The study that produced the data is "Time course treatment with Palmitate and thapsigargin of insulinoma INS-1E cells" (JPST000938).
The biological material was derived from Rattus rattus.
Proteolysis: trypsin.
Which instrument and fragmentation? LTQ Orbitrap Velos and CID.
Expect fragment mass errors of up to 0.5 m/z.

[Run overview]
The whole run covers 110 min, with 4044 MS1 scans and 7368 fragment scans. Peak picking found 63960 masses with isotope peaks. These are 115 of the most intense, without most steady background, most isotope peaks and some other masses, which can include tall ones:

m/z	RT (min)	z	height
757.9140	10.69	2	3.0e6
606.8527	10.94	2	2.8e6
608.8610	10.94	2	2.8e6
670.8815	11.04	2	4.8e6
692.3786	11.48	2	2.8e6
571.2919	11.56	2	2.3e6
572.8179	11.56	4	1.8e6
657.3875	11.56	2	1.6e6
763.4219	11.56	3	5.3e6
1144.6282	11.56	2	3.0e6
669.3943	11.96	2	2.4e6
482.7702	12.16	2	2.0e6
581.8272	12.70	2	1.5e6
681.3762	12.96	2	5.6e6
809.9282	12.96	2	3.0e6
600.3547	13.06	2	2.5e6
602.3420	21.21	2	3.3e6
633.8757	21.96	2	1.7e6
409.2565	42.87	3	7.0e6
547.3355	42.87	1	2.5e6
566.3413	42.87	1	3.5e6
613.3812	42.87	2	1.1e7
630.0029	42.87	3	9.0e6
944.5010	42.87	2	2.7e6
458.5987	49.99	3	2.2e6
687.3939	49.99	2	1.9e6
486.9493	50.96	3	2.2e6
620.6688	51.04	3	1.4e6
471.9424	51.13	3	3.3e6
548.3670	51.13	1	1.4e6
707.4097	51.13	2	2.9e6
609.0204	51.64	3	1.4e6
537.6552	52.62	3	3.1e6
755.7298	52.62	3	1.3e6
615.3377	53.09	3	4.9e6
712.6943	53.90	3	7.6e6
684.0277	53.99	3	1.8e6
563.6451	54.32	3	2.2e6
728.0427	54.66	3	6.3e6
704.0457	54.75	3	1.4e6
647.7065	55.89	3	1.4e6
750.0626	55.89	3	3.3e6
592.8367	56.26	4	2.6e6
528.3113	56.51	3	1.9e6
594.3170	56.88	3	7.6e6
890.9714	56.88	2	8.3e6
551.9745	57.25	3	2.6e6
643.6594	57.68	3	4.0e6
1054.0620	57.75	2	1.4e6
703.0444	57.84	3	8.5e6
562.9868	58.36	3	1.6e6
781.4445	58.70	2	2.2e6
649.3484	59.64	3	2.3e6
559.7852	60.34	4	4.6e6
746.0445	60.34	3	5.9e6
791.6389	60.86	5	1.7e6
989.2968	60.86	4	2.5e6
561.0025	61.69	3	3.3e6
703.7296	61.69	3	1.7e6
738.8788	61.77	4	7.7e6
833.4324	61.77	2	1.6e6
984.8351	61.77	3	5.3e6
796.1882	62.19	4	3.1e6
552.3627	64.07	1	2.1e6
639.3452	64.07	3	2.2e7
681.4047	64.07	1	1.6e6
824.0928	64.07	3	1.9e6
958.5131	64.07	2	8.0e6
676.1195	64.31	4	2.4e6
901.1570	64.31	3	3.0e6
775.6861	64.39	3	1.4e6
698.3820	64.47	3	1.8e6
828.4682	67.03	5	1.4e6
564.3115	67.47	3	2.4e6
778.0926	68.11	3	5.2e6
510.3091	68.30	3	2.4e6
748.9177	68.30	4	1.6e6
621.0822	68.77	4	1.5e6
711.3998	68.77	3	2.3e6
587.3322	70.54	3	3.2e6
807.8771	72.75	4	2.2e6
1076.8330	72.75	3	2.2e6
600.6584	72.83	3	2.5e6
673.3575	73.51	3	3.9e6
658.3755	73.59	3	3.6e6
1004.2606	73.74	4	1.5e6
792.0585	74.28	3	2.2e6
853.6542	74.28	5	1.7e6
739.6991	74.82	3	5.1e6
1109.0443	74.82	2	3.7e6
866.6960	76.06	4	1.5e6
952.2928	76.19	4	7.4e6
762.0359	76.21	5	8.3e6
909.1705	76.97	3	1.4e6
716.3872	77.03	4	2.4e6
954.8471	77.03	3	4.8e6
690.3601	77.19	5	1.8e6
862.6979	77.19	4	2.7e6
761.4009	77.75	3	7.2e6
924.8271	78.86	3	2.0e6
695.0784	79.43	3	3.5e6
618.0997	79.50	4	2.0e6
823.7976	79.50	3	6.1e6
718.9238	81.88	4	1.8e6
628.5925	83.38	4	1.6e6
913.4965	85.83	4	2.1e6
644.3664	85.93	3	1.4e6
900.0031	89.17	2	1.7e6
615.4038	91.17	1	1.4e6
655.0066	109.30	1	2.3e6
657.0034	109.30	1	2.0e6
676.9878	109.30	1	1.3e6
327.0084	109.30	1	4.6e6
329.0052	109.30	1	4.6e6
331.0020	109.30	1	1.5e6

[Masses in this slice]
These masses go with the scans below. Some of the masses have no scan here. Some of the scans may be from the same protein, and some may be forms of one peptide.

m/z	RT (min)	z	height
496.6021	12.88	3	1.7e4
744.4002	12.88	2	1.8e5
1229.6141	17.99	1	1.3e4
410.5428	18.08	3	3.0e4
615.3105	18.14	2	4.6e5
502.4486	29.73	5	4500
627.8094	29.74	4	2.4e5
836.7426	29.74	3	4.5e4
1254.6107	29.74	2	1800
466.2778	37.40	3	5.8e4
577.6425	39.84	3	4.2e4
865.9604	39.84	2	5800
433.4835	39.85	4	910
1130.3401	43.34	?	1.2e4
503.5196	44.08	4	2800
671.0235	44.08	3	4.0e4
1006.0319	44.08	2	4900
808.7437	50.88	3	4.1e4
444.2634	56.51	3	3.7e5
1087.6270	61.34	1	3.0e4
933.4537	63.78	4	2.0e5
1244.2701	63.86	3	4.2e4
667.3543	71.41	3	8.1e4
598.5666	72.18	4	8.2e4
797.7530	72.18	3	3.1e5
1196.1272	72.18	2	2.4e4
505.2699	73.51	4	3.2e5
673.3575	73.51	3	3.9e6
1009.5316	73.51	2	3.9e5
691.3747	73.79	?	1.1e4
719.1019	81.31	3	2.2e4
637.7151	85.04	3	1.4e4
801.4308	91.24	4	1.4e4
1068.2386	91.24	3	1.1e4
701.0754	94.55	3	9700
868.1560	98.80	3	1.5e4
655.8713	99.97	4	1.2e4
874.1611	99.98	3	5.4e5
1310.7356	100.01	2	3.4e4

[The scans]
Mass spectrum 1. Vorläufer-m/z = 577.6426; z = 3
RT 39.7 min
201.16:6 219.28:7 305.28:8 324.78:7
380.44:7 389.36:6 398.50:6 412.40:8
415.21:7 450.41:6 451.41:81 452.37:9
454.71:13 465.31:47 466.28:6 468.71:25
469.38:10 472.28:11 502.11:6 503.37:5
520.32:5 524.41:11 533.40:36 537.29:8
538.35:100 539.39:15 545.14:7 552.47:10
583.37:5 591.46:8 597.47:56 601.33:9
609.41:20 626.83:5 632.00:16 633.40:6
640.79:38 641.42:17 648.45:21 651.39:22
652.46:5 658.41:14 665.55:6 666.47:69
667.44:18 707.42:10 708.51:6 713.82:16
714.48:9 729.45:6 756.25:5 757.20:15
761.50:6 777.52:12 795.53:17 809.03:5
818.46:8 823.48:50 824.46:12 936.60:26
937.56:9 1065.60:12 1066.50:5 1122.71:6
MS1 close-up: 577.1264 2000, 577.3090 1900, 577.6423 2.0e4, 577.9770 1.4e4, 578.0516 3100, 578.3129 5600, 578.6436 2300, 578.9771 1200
Annotated peaks: 451.41 y1; 538.35 y2; 609.41 y3; 305.28 y3++; 666.47 y4; 795.53 y5; 398.50 y5++; 454.71 y6++; 465.31 b1; 552.47 b2; 651.39 b3; 823.48 b5; 412.40 b5++; 936.60 b6; 468.71 b6++; 1065.60 b7; 533.40 b7++; 1122.71 b8; 597.47 b9++; 640.79 b10++; 520.32 y2-H2O; 591.46 y3-H2O; 648.45 y4-H2O; 777.52 y5-H2O; 389.36 y5-H2O++; 503.37 y7-H2O++; 633.40 b3-H2O; 632.00 b10-H2O++; 524.41 a2 or b7-H2O++; 452.37 y1 M+1; 466.28 b1 M+1; 539.39 y2 M+1; 652.46 b3 M+1; 667.44 y4 M+1; 824.46 b5 M+1; 937.56 b6 M+1; 1066.50 b7 M+1
Peptide: (itraq8)-C(cam)SVGDIEGASK(itraq8) - secure, 99%
Protein: Leucine-rich PPR motif-containing protein, mitochondrial (Lrpprc, Q5SGE0, Rattus norvegicus)

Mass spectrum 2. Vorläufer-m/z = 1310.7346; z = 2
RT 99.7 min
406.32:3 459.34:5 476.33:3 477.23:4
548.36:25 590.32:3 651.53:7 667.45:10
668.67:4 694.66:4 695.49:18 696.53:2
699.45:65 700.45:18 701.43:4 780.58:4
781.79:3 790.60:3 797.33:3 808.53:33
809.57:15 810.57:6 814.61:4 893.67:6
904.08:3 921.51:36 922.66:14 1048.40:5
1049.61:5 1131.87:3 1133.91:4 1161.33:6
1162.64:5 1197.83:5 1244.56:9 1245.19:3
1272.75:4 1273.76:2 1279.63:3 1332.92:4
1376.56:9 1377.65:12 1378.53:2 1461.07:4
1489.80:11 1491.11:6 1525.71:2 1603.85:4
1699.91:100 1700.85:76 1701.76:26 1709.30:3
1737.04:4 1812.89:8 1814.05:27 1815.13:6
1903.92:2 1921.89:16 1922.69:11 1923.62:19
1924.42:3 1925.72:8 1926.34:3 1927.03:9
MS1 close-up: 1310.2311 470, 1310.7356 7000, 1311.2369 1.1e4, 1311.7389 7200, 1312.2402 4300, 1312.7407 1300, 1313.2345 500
Annotated peaks: 699.45 y7; 814.61 y8; 1048.40 y10; 1376.56 y13; 1489.80 y14; 1699.91 y16; 1812.89 y17; 406.32 b1; 477.23 b2; 548.36 b3; 695.49 b4; 808.53 b5; 921.51 b6; 1131.87 b8; 1244.56 b9; 1921.89 b15; 797.33 y8-NH3; 459.34 b2-H2O; 790.60 b5-H2O; 1903.92 b15-H2O; 667.45 a4; 780.58 a5; 893.67 a6; 696.53 b4 M+1; 700.45 y7 M+1; 809.57 b5 M+1; 922.66 b6 M+1; 1700.85 y16 M+1; 1922.69 b15 M+1
Peptide: (itraq8)-TAAFLLPILSQIYADGPGEALR - secure, 99%
Protein: RNA helicase (Ddx3x, D4ADE8, Rattus norvegicus)

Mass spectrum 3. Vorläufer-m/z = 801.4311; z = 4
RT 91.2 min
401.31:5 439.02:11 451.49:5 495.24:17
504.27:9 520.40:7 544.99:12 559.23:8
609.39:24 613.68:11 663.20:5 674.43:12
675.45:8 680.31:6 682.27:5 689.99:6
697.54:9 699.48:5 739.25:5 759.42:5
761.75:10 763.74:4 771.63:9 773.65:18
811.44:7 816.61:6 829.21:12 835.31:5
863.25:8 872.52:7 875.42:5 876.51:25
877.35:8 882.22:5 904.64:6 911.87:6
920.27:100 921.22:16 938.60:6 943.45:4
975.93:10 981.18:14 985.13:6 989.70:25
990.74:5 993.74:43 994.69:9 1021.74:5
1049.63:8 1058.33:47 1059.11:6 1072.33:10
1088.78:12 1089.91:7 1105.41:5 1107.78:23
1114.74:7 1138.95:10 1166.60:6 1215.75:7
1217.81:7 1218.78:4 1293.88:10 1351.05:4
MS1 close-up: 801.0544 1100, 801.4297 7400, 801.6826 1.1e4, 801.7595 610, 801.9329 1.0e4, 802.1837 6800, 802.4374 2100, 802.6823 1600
Annotated peaks: 504.27 y4; 674.43 y6; 773.65 y7; 872.52 y8; 920.27 y16++; 993.74 y17++; 1058.33 y18++; 1107.78 y19++; 520.40 b2; 761.75 b4; 876.51 b5; 439.02 b5++; 989.70 b6; 1088.78 b7; 544.99 b7++; 1217.81 b8; 1215.75 b18++; 1293.88 b20++; 877.35 b5 M+1; 990.74 b6 M+1; 1089.91 b7 M+1; 1218.78 b8 M+1
Peptide: (itraq8)-SQLQDLVEFPYVNLHNEVVGIIESR - secure, 99%
Protein: Nucleoporin 160 (Nup160, D3ZBL6, Rattus norvegicus)

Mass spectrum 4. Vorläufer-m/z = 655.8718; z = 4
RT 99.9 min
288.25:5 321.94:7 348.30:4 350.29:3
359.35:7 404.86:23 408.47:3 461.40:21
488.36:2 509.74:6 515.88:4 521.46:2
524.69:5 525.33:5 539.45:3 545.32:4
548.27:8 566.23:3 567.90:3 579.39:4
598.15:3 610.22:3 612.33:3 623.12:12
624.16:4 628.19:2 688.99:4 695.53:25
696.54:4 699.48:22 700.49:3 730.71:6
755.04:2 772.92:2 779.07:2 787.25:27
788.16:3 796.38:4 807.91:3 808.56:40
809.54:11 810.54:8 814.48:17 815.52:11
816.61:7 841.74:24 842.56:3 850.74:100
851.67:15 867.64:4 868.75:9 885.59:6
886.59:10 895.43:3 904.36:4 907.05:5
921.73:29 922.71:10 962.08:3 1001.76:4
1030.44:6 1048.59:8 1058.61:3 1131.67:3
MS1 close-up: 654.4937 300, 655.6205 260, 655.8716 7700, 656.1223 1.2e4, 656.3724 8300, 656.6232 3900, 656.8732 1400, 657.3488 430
The same neutral mass as scan 2, at another charge and at about the same time. Shared peaks include that scan's b4, b5, b6, y7, y8 and y10.
Annotated peaks: 288.25 y2; 359.35 y3; 488.36 y4; 545.32 y5; 699.48 y7; 350.29 y7++; 814.48 y8; 885.59 y9; 1048.59 y10; 688.99 y13++; 850.74 y16++; 907.05 y17++; 695.53 b4; 808.56 b5; 404.86 b5++; 921.73 b6; 461.40 b6++; 623.12 b9++; 787.25 b12++; 868.75 b13++; 841.74 y16-H2O++; 696.54 b4 M+1; 700.49 y7 M+1; 809.54 b5 M+1; 815.52 y8 M+1; 922.71 b6 M+1
Peptide: (itraq8)-TAAFLLPILSQIYADGPGEALR - secure, 99%
Protein: RNA helicase (Ddx3x, D4ADE8, Rattus norvegicus)

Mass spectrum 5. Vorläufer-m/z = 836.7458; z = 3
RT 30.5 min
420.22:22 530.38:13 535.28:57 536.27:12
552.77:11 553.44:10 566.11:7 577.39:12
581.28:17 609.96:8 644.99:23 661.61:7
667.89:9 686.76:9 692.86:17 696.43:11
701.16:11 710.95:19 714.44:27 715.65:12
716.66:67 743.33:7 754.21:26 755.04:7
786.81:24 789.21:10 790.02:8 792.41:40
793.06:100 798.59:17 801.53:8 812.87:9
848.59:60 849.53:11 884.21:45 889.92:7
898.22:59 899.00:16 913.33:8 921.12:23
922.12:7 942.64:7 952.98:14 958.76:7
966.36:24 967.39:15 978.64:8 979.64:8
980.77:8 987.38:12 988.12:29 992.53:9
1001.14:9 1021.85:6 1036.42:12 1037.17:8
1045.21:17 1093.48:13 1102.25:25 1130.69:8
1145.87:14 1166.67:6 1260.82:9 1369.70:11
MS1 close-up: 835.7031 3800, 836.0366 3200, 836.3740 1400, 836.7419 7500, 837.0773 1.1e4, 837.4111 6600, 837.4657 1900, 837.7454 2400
Annotated peaks: 577.39 y6; 714.44 y7; 884.21 y9; 987.38 y16++; 1045.21 y17++; 420.22 b1; 535.28 b2; 552.77 b4++; 581.28 b5++; 609.96 b6++; 812.87 b9++; 848.59 b10++; 566.11 b10+++; 898.22 b11++; 966.36 b12++; 692.86 b14+++; 716.66 b15+++; 1130.69 b16++; 754.21 b16+++; 792.41 b17+++; 978.64 y16-H2O++; 1001.14 b13-H2O++; 536.27 b2 M+1
Peptide: (itraq8)-DDK(itraq8)HGGYENAVHSGALDD - secure, 99%
Protein: T-complex protein 1 subunit alpha (Tcp1, P28480, Rattus norvegicus)

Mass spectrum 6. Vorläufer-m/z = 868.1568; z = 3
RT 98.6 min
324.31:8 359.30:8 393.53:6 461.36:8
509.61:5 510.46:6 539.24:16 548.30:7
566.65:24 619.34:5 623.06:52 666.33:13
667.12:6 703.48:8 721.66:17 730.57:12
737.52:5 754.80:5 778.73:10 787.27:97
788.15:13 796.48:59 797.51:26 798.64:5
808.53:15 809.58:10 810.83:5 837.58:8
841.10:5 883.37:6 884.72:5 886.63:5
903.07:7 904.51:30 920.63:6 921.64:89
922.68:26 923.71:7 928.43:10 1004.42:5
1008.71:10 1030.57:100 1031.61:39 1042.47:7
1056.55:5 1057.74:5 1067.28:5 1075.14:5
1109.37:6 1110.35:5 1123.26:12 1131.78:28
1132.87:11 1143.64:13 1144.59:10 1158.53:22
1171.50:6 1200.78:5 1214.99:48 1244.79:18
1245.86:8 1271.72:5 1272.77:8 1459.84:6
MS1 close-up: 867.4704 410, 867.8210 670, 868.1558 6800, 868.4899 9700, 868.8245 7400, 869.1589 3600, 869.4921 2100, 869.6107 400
Annotated peaks: 359.30 y3; 796.48 y8; 1030.57 y10; 1143.64 y11; 1271.72 y12; 548.30 b3; 808.53 b5; 921.64 b6; 1131.78 b8; 566.65 b8++; 1244.79 b9; 623.06 b9++; 1459.84 b11; 730.57 b11++; 787.27 b12++; 904.51 b14++; 1067.28 b18++; 1158.53 b20++; 1214.99 b21++; 721.66 b11-H2O++; 797.51 y8 M+1; 809.58 b5 M+1; 922.68 b6 M+1; 1031.61 y10 M+1; 1132.87 b8 M+1; 1144.59 y11 M+1; 1245.86 b9 M+1
Peptide: (itraq8)-TAAFLLPILSQIYADGPGE(-h2o)ALR - outside chance, 20% or (itraq8)-TAAFLLPILSQIYAD(-h2o)GPGEALR - outside chance, 20%
Protein: RNA helicase (Ddx3x, D4ADE8, Rattus norvegicus), if the peptide is right

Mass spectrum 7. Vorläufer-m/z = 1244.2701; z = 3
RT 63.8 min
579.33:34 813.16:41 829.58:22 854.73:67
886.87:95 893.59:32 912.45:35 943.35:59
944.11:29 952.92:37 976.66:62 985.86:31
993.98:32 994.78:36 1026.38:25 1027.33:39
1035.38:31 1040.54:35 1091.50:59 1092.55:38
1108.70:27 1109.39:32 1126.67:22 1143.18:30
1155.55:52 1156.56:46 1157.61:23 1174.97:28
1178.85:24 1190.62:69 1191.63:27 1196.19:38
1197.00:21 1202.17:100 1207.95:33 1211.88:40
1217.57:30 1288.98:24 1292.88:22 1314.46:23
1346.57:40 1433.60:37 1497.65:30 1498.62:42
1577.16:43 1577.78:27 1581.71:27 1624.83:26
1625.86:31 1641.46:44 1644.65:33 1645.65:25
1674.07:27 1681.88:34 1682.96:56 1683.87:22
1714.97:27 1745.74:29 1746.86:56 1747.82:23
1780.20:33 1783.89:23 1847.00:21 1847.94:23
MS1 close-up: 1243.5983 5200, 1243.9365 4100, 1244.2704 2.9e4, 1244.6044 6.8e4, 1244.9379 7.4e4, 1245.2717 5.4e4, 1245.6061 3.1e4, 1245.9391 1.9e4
Annotated peaks: 1040.54 y8; 1155.55 y9; 1497.65 y12; 1644.65 y13; 1745.74 y14; 1847.00 y15; 1178.85 b5; 1292.88 b6; 1624.83 b9; 813.16 b9++; 943.35 b11++; 1174.97 b15++; 1288.98 b17++; 1346.57 b18++; 1108.70 b14-H2O++; 1156.56 y9 M+1; 1625.86 b9 M+1; 1645.65 y13 M+1; 1847.94 y15 M+1
Peptide: (itraq8)-LK(itraq8)EAQNTC(cam)AM(ox)LTTFNEVDMSNIQEM(diox)R - outside chance, 25% or (itraq8)-LK(itraq8)EAQNTC(cam)AM(ox)LTTFNEVDM(diox)SNIQEMR - outside chance, 10%
Protein: Dihydrolipoyllysine-residue succinyltransferase component of 2-oxoglutarate dehydrogenase complex, mitochondrial (Dlst, Q01205, Rattus norvegicus), if the peptide is right

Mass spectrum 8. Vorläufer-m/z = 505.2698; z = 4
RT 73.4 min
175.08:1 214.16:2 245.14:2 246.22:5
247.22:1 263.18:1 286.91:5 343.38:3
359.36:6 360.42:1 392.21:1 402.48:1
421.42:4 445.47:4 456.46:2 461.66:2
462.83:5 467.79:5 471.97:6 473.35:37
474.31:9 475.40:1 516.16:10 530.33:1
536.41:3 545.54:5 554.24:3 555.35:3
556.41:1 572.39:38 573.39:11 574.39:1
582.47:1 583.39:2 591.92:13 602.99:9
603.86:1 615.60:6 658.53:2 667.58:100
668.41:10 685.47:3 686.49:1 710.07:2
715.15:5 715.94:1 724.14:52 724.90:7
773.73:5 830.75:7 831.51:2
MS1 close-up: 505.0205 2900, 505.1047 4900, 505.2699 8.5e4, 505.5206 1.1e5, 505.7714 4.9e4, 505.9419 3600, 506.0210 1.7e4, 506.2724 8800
Annotated peaks: 246.22 y2; 359.36 y3; 473.35 y4; 572.39 y5; 286.91 y5++; 685.47 y6; 343.38 y6++; 421.42 b5++; 471.97 b6++; 545.54 b7++; 602.99 b8++; 667.58 b9++; 724.14 b10++; 773.73 b11++; 830.75 b12++; 555.35 y5-NH3; 536.41 b7-H2O++; 658.53 b9-H2O++; 360.42 y3 M+1; 474.31 y4 M+1; 556.41 y5-NH3 M+1; 573.39 y5 M+1; 686.49 y6 M+1
Peptide: (itraq8)-HN(deam)GNITFDEIVNIAR - favoured, 70% or (itraq8)-HNGN(deam)ITFDEIVNIAR - outside chance, 25%
Protein: Large ribosomal subunit protein uL11 (Rpl12, P23358, Rattus norvegicus)

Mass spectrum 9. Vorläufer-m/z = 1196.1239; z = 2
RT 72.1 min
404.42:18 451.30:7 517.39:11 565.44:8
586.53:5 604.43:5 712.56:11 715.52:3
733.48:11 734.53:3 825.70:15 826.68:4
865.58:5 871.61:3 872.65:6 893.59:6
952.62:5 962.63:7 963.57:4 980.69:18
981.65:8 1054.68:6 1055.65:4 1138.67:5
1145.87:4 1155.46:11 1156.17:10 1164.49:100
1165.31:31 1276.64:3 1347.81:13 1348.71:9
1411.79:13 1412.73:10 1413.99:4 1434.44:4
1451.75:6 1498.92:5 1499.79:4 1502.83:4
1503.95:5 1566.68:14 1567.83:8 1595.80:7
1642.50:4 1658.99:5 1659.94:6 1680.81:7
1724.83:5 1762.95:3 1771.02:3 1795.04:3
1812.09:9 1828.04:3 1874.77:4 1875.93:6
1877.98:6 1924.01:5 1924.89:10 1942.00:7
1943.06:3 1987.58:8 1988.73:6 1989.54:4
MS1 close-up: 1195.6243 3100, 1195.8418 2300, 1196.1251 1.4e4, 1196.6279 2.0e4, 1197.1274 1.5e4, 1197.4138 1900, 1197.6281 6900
Annotated peaks: 451.30 y1; 565.44 y2; 712.56 y3; 825.70 y4; 1054.68 y6; 1411.79 y9; 1498.92 y10; 1658.99 y11; 1874.77 y13; 404.42 b1; 517.39 b2; 604.43 b3; 733.48 b4; 893.59 b5; 980.69 b6; 1451.75 b10; 1566.68 b11; 1771.02 y12-NH3; 586.53 b3-H2O; 715.52 b4-H2O; 962.63 b6-H2O; 1924.01 b14-NH3; 865.58 a5; 952.62 a6; 734.53 b4 M+1; 826.68 y4 M+1; 963.57 b6-H2O M+1; 981.65 b6 M+1; 1055.65 y6 M+1; 1412.73 y9 M+1; 1499.79 y10 M+1; 1567.83 b11 M+1; 1659.94 y11 M+1
Peptide: (itraq8)-VLSEC(cam)SPLM(ox)NDIFNK(itraq8) - secure, 99%
Protein: Coatomer subunit beta (Copb1, P23514, Rattus norvegicus)

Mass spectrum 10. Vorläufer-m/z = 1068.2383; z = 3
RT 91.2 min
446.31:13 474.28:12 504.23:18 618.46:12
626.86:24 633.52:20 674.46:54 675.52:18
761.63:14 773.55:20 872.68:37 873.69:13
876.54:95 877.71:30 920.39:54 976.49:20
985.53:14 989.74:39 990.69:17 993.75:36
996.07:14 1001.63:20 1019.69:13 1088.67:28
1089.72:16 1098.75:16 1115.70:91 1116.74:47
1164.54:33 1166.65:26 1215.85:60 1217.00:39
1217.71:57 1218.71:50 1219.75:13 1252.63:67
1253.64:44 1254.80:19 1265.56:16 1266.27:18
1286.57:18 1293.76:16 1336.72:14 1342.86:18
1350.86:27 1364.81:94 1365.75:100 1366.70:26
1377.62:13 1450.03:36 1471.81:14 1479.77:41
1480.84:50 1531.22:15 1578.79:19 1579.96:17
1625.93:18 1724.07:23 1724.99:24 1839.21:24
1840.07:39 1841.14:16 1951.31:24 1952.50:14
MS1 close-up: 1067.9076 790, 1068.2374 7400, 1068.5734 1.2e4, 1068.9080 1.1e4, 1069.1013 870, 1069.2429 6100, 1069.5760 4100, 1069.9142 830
Same neutral mass as scan 3, in a different charge state and at about the same time. The peaks in common include that scan's b18++, b20++, y4, y6, y7, y8, y16++ and y17++.
Annotated peaks: 504.23 y4; 674.46 y6; 773.55 y7; 872.68 y8; 1001.63 y9; 1115.70 y10; 1252.63 y11; 626.86 y11++; 1365.75 y12; 1479.77 y13; 1578.79 y14; 920.39 y16++; 993.75 y17++; 1164.54 y20++; 633.52 b3; 761.63 b4; 876.54 b5; 989.74 b6; 1088.67 b7; 1217.71 b8; 1364.81 b9; 1724.07 b12; 976.49 b14++; 1215.85 b18++; 1265.56 b19++; 1293.76 b20++; 1098.75 y19-H2O++ or y10-NH3; 675.52 y6 M+1; 873.69 y8 M+1; 877.71 b5 M+1; 990.69 b6 M+1; 1089.72 b7 M+1; 1116.74 y10 M+1; 1218.71 b8 M+1; 1253.64 y11 M+1; 1366.70 y12 M+1; 1579.96 y14 M+1; 1724.99 b12 M+1
Peptide: (itraq8)-SQLQDLVEFPYVNLHNEVVGIIESR - secure, 99%
Protein: Nucleoporin 160 (Nup160, D3ZBL6, Rattus norvegicus)

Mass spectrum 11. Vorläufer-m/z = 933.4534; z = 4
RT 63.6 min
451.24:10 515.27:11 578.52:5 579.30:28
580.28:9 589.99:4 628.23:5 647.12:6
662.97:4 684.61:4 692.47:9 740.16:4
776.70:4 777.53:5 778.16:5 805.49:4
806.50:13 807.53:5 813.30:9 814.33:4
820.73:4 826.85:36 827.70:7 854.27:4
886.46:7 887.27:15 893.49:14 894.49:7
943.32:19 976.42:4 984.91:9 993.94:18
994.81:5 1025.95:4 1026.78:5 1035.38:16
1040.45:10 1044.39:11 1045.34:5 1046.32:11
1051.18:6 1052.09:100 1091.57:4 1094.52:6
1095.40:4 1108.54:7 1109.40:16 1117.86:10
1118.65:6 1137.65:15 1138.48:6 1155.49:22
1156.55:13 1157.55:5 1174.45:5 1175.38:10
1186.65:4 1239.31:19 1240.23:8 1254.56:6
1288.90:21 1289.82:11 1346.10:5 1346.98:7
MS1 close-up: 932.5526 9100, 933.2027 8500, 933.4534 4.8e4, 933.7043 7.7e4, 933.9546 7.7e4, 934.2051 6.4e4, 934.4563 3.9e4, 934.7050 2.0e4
Annotated peaks: 1040.45 y8; 1155.49 y9; 1254.56 y10; 692.47 y11++; 589.99 b5++; 777.53 b8++; 813.30 b9++; 886.46 b10++; 943.32 b11++; 993.94 b12++; 1044.39 b13++; 1117.86 b14++; 1239.31 b16++; 1288.90 b17++; 1346.10 b18++; 1156.55 y9 M+1
Peptide: (itraq8)-LK(itraq8)EAQNTC(cam)AM(ox)LTTFNEVDMSNIQEM(diox)R - uncertain, 60% or (itraq8)-LK(itraq8)EAQNTC(cam)AM(ox)LTTFNEVDM(diox)SNIQEMR - outside chance, 20%
Protein: Dihydrolipoyllysine-residue succinyltransferase component of 2-oxoglutarate dehydrogenase complex, mitochondrial (Dlst, Q01205, Rattus norvegicus)

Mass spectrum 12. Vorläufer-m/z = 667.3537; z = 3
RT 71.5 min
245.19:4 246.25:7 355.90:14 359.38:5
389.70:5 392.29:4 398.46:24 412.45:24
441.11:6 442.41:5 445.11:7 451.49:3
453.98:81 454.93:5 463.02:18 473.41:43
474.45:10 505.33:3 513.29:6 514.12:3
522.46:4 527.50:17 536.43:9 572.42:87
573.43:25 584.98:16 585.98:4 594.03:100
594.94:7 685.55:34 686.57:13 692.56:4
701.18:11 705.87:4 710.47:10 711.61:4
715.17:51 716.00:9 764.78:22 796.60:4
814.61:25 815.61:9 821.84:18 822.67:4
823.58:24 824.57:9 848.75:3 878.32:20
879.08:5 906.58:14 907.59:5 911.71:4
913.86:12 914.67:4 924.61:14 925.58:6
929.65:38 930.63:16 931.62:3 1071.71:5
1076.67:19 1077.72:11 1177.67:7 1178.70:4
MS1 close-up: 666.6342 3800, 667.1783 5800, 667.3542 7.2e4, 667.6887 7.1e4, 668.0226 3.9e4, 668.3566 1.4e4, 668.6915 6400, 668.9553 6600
Annotated peaks: 246.25 y2; 359.38 y3; 473.41 y4; 572.42 y5; 685.55 y6; 814.61 y7; 929.65 y8; 1076.67 y9; 1177.67 y10; 442.41 b1; 710.47 b4; 355.90 b4++; 823.58 b5; 412.45 b5++; 924.61 b6; 463.02 b6++; 1071.71 b7; 536.43 b7++; 594.03 b8++; 715.17 b10++; 764.78 b11++; 821.84 b12++; 878.32 b13++; 913.86 b14++; 796.60 y7-H2O; 522.46 b2-NH3; 906.58 b6-H2O; 527.50 b7-H2O++; 584.98 b8-H2O++; 474.45 y4 M+1; 573.43 y5 M+1; 686.57 y6 M+1; 711.61 b4 M+1; 815.61 y7 M+1; 824.57 b5 M+1; 925.58 b6 M+1; 930.63 y8 M+1; 1077.72 y9 M+1; 1178.70 y10 M+1
Peptide: (itraq8)-HN(-nh3)GNITFDEIVNIAR - uncertain, 50% or (itraq8)-HNGN(-nh3)ITFDEIVNIAR - outside chance, 25%
Protein: Large ribosomal subunit protein uL11 (Rpl12, P23358, Rattus norvegicus), if the peptide is right

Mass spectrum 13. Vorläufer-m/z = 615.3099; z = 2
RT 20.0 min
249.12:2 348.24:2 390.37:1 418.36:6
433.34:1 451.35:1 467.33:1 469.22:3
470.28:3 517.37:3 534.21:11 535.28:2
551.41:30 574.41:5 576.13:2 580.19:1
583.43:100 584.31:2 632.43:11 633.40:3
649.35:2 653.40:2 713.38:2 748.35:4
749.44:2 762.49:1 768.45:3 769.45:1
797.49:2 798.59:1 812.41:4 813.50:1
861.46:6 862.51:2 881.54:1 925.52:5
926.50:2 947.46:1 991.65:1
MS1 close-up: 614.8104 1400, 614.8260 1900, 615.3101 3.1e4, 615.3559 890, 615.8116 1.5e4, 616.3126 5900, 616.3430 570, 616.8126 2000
Annotated peaks: 713.38 y5; 812.41 y6; 418.36 b1; 517.37 b2; 632.43 b3; 348.24 y5-H2O++; 633.40 b3 M+1; 813.50 y6 M+1
Peptide: (itraq8)-LVDM(ox)M(ox)ER - probable, 90%
Protein: RNA helicase (Ddx3x, D4ADE8, Rattus norvegicus)

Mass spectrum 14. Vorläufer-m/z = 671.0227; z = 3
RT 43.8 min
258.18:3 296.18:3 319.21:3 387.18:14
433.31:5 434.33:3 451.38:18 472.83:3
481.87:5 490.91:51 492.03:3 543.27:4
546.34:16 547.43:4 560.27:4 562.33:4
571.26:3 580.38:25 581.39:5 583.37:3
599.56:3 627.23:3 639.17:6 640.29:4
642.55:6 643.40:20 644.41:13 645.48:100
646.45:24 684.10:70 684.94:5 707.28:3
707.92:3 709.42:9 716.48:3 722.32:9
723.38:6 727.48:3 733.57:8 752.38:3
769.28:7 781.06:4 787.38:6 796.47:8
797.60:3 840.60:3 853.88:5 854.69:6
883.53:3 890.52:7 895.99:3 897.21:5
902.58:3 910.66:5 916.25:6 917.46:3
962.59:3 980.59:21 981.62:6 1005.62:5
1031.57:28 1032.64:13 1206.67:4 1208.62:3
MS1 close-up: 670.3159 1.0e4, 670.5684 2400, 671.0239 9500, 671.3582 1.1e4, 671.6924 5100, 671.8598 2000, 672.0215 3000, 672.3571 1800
Annotated peaks: 451.38 y1; 580.38 y2; 709.42 y3; 796.47 y4; 883.53 y5; 980.59 y6; 490.91 y6++; 684.10 y9++; 733.57 y10++; 546.34 b2; 645.48 b3; 902.58 b5; 1031.57 b6; 716.48 b10++; 562.33 y2-H2O; 547.43 b2 M+1; 581.39 y2 M+1; 646.45 b3 M+1; 797.60 y4 M+1; 981.62 y6 M+1; 1032.64 b6 M+1
Peptide: (itraq8)-QIVPC(cam)EPSSEEK(itraq8) - secure, 99%
Protein: Spartin (Spart, E9PT90, Rattus norvegicus)

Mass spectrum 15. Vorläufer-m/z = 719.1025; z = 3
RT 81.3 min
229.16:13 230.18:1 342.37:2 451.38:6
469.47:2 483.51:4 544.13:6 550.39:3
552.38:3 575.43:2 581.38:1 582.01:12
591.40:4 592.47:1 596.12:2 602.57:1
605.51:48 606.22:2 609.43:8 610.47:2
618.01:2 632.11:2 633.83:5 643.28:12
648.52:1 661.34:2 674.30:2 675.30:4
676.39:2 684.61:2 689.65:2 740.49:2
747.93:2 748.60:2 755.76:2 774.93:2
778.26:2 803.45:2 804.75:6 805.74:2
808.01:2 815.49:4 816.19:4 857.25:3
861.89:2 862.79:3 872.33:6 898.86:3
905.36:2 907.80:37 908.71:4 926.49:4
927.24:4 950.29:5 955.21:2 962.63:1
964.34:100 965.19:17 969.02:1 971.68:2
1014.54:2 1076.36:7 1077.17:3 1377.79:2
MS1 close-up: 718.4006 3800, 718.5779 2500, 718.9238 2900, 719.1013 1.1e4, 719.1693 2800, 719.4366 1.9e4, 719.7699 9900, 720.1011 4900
Annotated peaks: 229.16 y2; 483.51 b3++; 689.65 b7++; 815.49 b9++; 872.33 b10++; 582.01 b10+++; 907.80 b11++; 605.51 b11+++; 964.34 b12++; 643.28 b12+++
Peptide: (itraq8)-LK(itraq8)DALLDHDLALPL - secure, 99%
Protein: THO complex subunit 2 (Thoc2, A0A0G2K8V3, Rattus norvegicus)

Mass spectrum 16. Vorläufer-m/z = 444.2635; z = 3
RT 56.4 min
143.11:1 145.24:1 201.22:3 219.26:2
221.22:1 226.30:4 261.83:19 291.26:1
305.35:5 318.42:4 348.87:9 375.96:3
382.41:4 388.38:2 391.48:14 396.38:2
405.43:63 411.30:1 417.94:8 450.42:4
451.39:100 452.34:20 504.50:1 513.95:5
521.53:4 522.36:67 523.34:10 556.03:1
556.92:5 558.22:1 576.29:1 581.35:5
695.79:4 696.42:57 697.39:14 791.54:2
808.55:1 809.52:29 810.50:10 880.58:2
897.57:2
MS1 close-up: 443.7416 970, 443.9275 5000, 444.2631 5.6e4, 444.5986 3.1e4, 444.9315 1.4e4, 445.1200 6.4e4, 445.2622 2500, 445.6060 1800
Annotated peaks: no assignments
Peptide: no reliable match

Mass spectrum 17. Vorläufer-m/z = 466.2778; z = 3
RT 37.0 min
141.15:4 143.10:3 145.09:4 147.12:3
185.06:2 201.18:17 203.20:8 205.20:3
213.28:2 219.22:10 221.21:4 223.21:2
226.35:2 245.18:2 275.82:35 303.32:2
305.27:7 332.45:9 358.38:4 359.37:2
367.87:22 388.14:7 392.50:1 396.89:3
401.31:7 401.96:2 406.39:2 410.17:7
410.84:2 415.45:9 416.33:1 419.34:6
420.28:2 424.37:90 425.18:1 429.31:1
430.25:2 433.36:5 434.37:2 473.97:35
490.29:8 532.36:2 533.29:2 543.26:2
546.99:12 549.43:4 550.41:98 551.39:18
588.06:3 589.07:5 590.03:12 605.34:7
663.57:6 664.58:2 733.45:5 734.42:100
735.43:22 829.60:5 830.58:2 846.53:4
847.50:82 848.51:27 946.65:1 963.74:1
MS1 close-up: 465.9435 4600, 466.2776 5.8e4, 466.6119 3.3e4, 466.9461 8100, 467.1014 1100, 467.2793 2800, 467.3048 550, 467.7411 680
Annotated peaks: 226.35 y1++; 550.41 y2; 275.82 y2++; 663.57 y3; 332.45 y3++; 396.89 y4++; 419.34 b1; 490.29 b2; 605.34 b3; 734.42 b4; 367.87 b4++; 847.50 b5; 424.37 b5++; 473.97 b6++; 433.36 y1-H2O; 415.45 b5-H2O++; 420.28 b1 M+1; 551.39 y2 M+1; 664.58 y3 M+1; 735.43 b4 M+1; 848.51 b5 M+1
Peptide: (itraq8)-NADELVK(itraq8) - secure, 99%
Protein: T-complex protein 1 subunit alpha (Tcp1, P28480, Rattus norvegicus)

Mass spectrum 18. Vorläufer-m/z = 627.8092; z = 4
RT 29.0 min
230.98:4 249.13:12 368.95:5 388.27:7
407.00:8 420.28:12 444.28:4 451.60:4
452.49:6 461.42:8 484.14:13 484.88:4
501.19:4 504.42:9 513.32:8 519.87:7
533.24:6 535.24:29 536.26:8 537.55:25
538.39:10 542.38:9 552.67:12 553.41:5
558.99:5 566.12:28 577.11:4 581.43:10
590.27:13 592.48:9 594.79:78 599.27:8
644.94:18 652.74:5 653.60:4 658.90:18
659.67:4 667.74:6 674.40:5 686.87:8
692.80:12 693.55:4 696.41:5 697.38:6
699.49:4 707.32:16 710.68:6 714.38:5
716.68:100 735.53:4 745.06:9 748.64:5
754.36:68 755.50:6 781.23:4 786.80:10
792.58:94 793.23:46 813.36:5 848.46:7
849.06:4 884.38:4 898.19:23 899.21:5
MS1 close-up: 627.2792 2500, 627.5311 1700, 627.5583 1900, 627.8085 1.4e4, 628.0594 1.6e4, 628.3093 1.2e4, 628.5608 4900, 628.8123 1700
Same neutral mass as scan 5, at another charge. The peaks in common include that scan's b10+++, b11++, b14+++, b15+++, b16+++, b17+++, y7 and y9.
Annotated peaks: 249.13 y2; 714.38 y7; 813.36 y8; 884.38 y9; 674.40 y13++; 658.90 y16+++; 420.28 b1; 535.24 b2; 581.43 b5++; 542.38 b9+++; 848.46 b10++; 566.12 b10+++; 898.19 b11++; 644.94 b12+++; 692.80 b14+++; 716.68 b15+++; 754.36 b16+++; 792.58 b17+++; 536.26 b2 M+1
Peptide: (itraq8)-DDK(itraq8)HGGYENAVHSGALDD - secure, 99%
Protein: T-complex protein 1 subunit alpha (Tcp1, P28480, Rattus norvegicus)

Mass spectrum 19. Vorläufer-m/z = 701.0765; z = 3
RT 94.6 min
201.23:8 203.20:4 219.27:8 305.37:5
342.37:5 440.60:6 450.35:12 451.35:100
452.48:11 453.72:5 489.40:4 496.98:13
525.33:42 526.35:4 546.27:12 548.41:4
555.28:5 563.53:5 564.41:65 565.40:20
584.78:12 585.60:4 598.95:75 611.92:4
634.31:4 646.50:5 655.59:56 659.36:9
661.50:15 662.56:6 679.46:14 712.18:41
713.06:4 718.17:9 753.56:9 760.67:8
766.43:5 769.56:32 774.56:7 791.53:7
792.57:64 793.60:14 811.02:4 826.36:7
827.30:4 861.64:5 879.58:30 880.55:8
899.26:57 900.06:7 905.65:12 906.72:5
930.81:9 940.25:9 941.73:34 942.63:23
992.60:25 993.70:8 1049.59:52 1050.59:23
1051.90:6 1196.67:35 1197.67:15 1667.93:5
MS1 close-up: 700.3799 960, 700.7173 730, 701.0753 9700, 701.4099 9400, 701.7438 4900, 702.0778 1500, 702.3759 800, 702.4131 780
Annotated peaks: 451.35 y1; 564.41 y2; 679.46 y3; 792.57 y4; 905.65 y5; 555.28 y7++; 611.92 y8++; 766.43 b4; 879.58 b5; 992.60 b6; 496.98 b6++; 1049.59 b7; 525.33 b7++; 1196.67 b8; 598.95 b8++; 655.59 b9++; 712.18 b10++; 769.56 b11++; 661.50 y3-H2O; 774.56 y4-H2O; 646.50 b9-H2O++; 760.67 b11-H2O++; 452.48 y1 M+1; 565.40 y2 M+1; 662.56 y3-H2O M+1; 793.60 y4 M+1; 880.55 b5 M+1; 906.72 y5 M+1; 993.70 b6 M+1; 1050.59 b7 M+1; 1197.67 b8 M+1
Peptide: (itraq8)-TEC(cam)ALLGFLLDLK(itraq8) - uncertain, 60% or (itraq8)-TEC(cam)ALLGFILDLK(itraq8) - uncertain, 40%
Protein: Plasma membrane calcium-transporting ATPase 1 (Atp2b1, P11505, Rattus norvegicus) (or a close relative)

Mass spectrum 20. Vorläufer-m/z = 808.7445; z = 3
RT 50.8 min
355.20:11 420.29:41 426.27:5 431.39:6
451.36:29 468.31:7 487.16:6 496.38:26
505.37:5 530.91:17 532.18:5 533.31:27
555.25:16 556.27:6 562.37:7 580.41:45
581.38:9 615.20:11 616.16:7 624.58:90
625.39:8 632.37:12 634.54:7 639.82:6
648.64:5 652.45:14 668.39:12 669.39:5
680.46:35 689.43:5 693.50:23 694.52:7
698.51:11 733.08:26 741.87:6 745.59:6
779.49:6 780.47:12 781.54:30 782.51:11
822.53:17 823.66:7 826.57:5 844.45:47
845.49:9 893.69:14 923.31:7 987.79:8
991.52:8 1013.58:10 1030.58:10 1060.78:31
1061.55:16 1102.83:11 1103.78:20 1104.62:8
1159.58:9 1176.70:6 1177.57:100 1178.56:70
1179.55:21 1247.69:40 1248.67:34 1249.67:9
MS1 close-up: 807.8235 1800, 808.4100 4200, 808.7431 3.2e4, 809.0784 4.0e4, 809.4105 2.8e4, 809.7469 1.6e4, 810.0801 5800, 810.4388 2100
Annotated peaks: 451.36 y1; 580.41 y2; 693.50 y3; 822.53 y4; 893.69 y5; 1247.69 y8; 624.58 y8++; 468.31 b1; 844.45 b4; 991.52 b5; 496.38 b5++; 1177.57 b7; 987.79 b14++; 562.37 y2-H2O; 1159.58 b7-H2O; 581.38 y2 M+1; 694.52 y3 M+1; 823.66 y4 M+1; 845.49 b4 M+1; 1178.56 b7 M+1; 1248.67 y8 M+1
Peptide: (itraq8)-YM(ox)TQM(ox)SVPEQAELEK(itraq8) - secure, 99%
Protein: Pericentriolar material 1 (Pcm1, A0A8I5ZUW5, Rattus norvegicus)

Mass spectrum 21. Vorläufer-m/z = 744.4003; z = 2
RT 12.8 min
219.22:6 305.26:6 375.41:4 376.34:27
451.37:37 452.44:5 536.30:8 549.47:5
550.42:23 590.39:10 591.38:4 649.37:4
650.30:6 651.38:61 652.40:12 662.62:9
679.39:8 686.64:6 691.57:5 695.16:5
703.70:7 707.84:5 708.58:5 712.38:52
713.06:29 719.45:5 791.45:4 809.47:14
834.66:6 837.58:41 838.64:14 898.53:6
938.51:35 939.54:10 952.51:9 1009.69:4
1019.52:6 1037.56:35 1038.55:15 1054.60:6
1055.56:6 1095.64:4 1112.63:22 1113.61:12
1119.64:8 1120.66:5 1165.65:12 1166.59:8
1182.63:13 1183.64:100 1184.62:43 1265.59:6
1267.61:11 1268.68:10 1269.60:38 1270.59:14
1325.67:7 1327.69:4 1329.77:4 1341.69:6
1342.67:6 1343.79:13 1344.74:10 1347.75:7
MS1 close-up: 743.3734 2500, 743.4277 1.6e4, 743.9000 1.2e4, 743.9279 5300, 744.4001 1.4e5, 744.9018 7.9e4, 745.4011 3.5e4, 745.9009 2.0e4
Annotated peaks: 451.37 y1; 550.42 y2; 679.39 y3; 837.58 y5; 952.51 y6; 1112.63 y7; 376.34 b1; 536.30 b2; 651.38 b3; 809.47 b5; 938.51 b6; 1037.56 b7; 1095.64 y7-NH3; 791.45 b5-H2O; 1019.52 b7-H2O; 452.44 y1 M+1; 652.40 b3 M+1; 838.64 y5 M+1; 939.54 b6 M+1; 1038.55 b7 M+1; 1113.61 y7 M+1
Peptide: (itraq8)-AC(cam)DSAEVK(itraq8) - secure, 99%
Protein: 3-hydroxy-3-methylglutaryl-coenzyme A reductase (Hmgcr, P51639, Rattus norvegicus)

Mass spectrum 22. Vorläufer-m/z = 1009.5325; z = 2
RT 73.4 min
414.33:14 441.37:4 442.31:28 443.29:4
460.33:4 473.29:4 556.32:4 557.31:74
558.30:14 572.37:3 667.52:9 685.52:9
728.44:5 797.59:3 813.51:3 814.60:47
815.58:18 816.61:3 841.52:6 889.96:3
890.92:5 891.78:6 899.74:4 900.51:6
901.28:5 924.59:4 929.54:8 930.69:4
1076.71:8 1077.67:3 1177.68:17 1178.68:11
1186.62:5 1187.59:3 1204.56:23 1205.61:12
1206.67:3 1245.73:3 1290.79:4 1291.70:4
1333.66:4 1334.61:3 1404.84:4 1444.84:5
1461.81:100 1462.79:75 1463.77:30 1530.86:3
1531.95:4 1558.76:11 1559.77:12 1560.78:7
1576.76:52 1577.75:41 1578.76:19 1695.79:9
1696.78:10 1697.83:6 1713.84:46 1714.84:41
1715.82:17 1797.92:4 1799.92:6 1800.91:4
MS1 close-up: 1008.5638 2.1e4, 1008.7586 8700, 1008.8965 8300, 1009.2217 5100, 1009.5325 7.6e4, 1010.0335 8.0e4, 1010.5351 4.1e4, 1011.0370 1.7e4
Annotated peaks: 473.29 y4; 572.37 y5; 685.52 y6; 814.60 y7; 929.54 y8; 1076.71 y9; 1177.68 y10; 1290.79 y11; 1404.84 y12; 1461.81 y13; 1576.76 y14; 442.31 b1; 557.31 b2; 728.44 b4; 841.52 b5; 1204.56 b8; 1333.66 b9; 797.59 y7-NH3; 1444.84 y13-NH3; 1558.76 y14-H2O; 924.59 b6-H2O; 1186.62 b8-H2O; 414.33 a1; 813.51 a5; 667.52 y6-H2O or b9++; 443.29 b1 M+1; 558.30 b2 M+1; 815.58 y7 M+1; 930.69 y8 M+1; 1077.67 y9 M+1; 1178.68 y10 M+1; 1205.61 b8 M+1; 1291.70 y11 M+1; 1334.61 b9 M+1; 1462.79 y13 M+1; 1577.75 y14 M+1
Peptide: (itraq8)-HN(deam)GNITFDEIVNIAR - secure, 98%
Protein: Large ribosomal subunit protein uL11 (Rpl12, P23358, Rattus norvegicus)

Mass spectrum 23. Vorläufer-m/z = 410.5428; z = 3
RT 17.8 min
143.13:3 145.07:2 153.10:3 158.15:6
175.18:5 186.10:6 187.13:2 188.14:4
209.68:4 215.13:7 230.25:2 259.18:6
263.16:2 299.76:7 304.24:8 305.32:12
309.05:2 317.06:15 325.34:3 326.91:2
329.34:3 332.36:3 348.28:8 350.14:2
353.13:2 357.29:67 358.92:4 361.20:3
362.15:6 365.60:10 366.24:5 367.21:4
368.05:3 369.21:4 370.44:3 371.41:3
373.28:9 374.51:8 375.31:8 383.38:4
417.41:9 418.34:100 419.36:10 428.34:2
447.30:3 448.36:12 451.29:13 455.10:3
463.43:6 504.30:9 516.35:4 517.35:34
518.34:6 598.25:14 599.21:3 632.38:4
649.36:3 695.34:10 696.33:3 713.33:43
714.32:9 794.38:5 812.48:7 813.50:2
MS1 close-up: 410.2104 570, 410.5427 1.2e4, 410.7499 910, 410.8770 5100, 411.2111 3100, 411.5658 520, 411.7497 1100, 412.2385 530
The same neutral mass as scan 13, in a different charge state, but 2 min earlier. Shared peaks include scan 13's b1, b2, b3, y5 and y6.
Annotated peaks: 175.18 y1; 304.24 y2; 451.29 y3; 598.25 y4; 299.76 y4++; 713.33 y5; 357.29 y5++; 812.48 y6; 418.34 b1; 517.35 b2; 632.38 b3; 158.15 y1-NH3; 695.34 y5-H2O; 419.36 b1 M+1; 518.34 b2 M+1; 599.21 y4 M+1; 714.32 y5 M+1; 813.50 y6 M+1
Peptide: (itraq8)-LVDM(ox)M(ox)ER - secure, 99%
Protein: RNA helicase (Ddx3x, D4ADE8, Rattus norvegicus)

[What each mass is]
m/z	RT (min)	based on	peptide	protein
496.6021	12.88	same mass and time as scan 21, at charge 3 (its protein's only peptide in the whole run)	(itraq8)-AC(cam)DSAEVK(itraq8)	Hmgcr (rests on one peptide)
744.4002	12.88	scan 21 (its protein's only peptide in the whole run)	(itraq8)-AC(cam)DSAEVK(itraq8)	Hmgcr (rests on one peptide)
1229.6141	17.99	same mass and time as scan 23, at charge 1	(itraq8)-LVDM(ox)M(ox)ER	Ddx3x
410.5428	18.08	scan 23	(itraq8)-LVDM(ox)M(ox)ER	Ddx3x
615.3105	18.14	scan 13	(itraq8)-LVDM(ox)M(ox)ER	Ddx3x
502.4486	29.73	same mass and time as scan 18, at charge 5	(itraq8)-DDK(itraq8)HGGYENAVHSGALDD	Tcp1
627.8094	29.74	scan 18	(itraq8)-DDK(itraq8)HGGYENAVHSGALDD	Tcp1
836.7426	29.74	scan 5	(itraq8)-DDK(itraq8)HGGYENAVHSGALDD	Tcp1
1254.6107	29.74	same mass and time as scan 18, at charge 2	(itraq8)-DDK(itraq8)HGGYENAVHSGALDD	Tcp1
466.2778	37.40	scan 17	(itraq8)-NADELVK(itraq8)	Tcp1
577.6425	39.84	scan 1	(itraq8)-C(cam)SVGDIEGASK(itraq8)	Lrpprc
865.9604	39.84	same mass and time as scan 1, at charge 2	(itraq8)-C(cam)SVGDIEGASK(itraq8)	Lrpprc
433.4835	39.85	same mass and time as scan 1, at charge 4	(itraq8)-C(cam)SVGDIEGASK(itraq8)	Lrpprc
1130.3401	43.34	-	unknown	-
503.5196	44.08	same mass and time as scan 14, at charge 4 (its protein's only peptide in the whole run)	(itraq8)-QIVPC(cam)EPSSEEK(itraq8)	Spart (rests on one peptide)
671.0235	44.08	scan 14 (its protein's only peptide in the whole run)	(itraq8)-QIVPC(cam)EPSSEEK(itraq8)	Spart (rests on one peptide)
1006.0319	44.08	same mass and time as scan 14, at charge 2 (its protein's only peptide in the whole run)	(itraq8)-QIVPC(cam)EPSSEEK(itraq8)	Spart (rests on one peptide)
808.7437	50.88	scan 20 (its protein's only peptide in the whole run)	(itraq8)-YM(ox)TQM(ox)SVPEQAELEK(itraq8)	Pcm1 (rests on one peptide)
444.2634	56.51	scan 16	unknown	-
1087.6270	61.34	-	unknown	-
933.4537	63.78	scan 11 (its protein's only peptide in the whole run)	(itraq8)-LK(itraq8)EAQNTC(cam)AM(ox)LTTFNEVDMSNIQEM(diox)R (site uncertain)	Dlst (rests on one peptide)
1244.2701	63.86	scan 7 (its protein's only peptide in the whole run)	(itraq8)-LK(itraq8)EAQNTC(cam)AM(ox)LTTFNEVDMSNIQEM(diox)R (only a guess)	Dlst, if the peptide is right (rests on one peptide)
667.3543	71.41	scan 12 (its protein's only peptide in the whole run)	(itraq8)-HN(-nh3)GNITFDEIVNIAR (only a guess)	Rpl12, if the peptide is right (rests on one peptide)
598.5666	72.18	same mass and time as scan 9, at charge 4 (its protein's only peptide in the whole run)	(itraq8)-VLSEC(cam)SPLM(ox)NDIFNK(itraq8)	Copb1 (rests on one peptide)
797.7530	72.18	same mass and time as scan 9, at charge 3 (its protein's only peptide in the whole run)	(itraq8)-VLSEC(cam)SPLM(ox)NDIFNK(itraq8)	Copb1 (rests on one peptide)
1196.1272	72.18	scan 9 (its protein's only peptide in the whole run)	(itraq8)-VLSEC(cam)SPLM(ox)NDIFNK(itraq8)	Copb1 (rests on one peptide)
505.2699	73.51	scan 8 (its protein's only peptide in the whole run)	(itraq8)-HN(deam)GNITFDEIVNIAR (site uncertain)	Rpl12 (rests on one peptide)
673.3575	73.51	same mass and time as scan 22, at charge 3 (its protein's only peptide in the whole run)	(itraq8)-HN(deam)GNITFDEIVNIAR	Rpl12 (rests on one peptide)
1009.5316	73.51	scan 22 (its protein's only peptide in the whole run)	(itraq8)-HN(deam)GNITFDEIVNIAR	Rpl12 (rests on one peptide)
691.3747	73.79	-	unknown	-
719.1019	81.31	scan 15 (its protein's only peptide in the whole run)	(itraq8)-LK(itraq8)DALLDHDLALPL	Thoc2 (rests on one peptide)
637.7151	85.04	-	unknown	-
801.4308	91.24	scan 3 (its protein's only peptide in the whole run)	(itraq8)-SQLQDLVEFPYVNLHNEVVGIIESR	Nup160 (rests on one peptide)
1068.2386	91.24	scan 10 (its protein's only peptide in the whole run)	(itraq8)-SQLQDLVEFPYVNLHNEVVGIIESR	Nup160 (rests on one peptide)
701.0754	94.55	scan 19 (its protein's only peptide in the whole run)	(itraq8)-TEC(cam)ALLGFLLDLK(itraq8) (I or L uncertain)	Atp2b1 (or a close relative) (rests on one peptide)
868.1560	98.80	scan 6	(itraq8)-TAAFLLPILSQIYADGPGE(-h2o)ALR (only a guess)	Ddx3x, if the peptide is right
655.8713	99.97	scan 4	(itraq8)-TAAFLLPILSQIYADGPGEALR	Ddx3x
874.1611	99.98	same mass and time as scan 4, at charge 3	(itraq8)-TAAFLLPILSQIYADGPGEALR	Ddx3x
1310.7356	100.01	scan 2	(itraq8)-TAAFLLPILSQIYADGPGEALR	Ddx3x

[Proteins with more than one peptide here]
- Scans 2, 4, 13 and 23: 2 peptides of RNA helicase (Ddx3x, D4ADE8, Rattus norvegicus). These scans cover residues 231-252 and 327-333 of its 662 residues. Scan 6 may belong here too.
- Scans 5, 17 and 18: 2 peptides of T-complex protein 1 subunit alpha (Tcp1, P28480, Rattus norvegicus). These scans cover residues 103-109 and 539-556 of its 556 residues.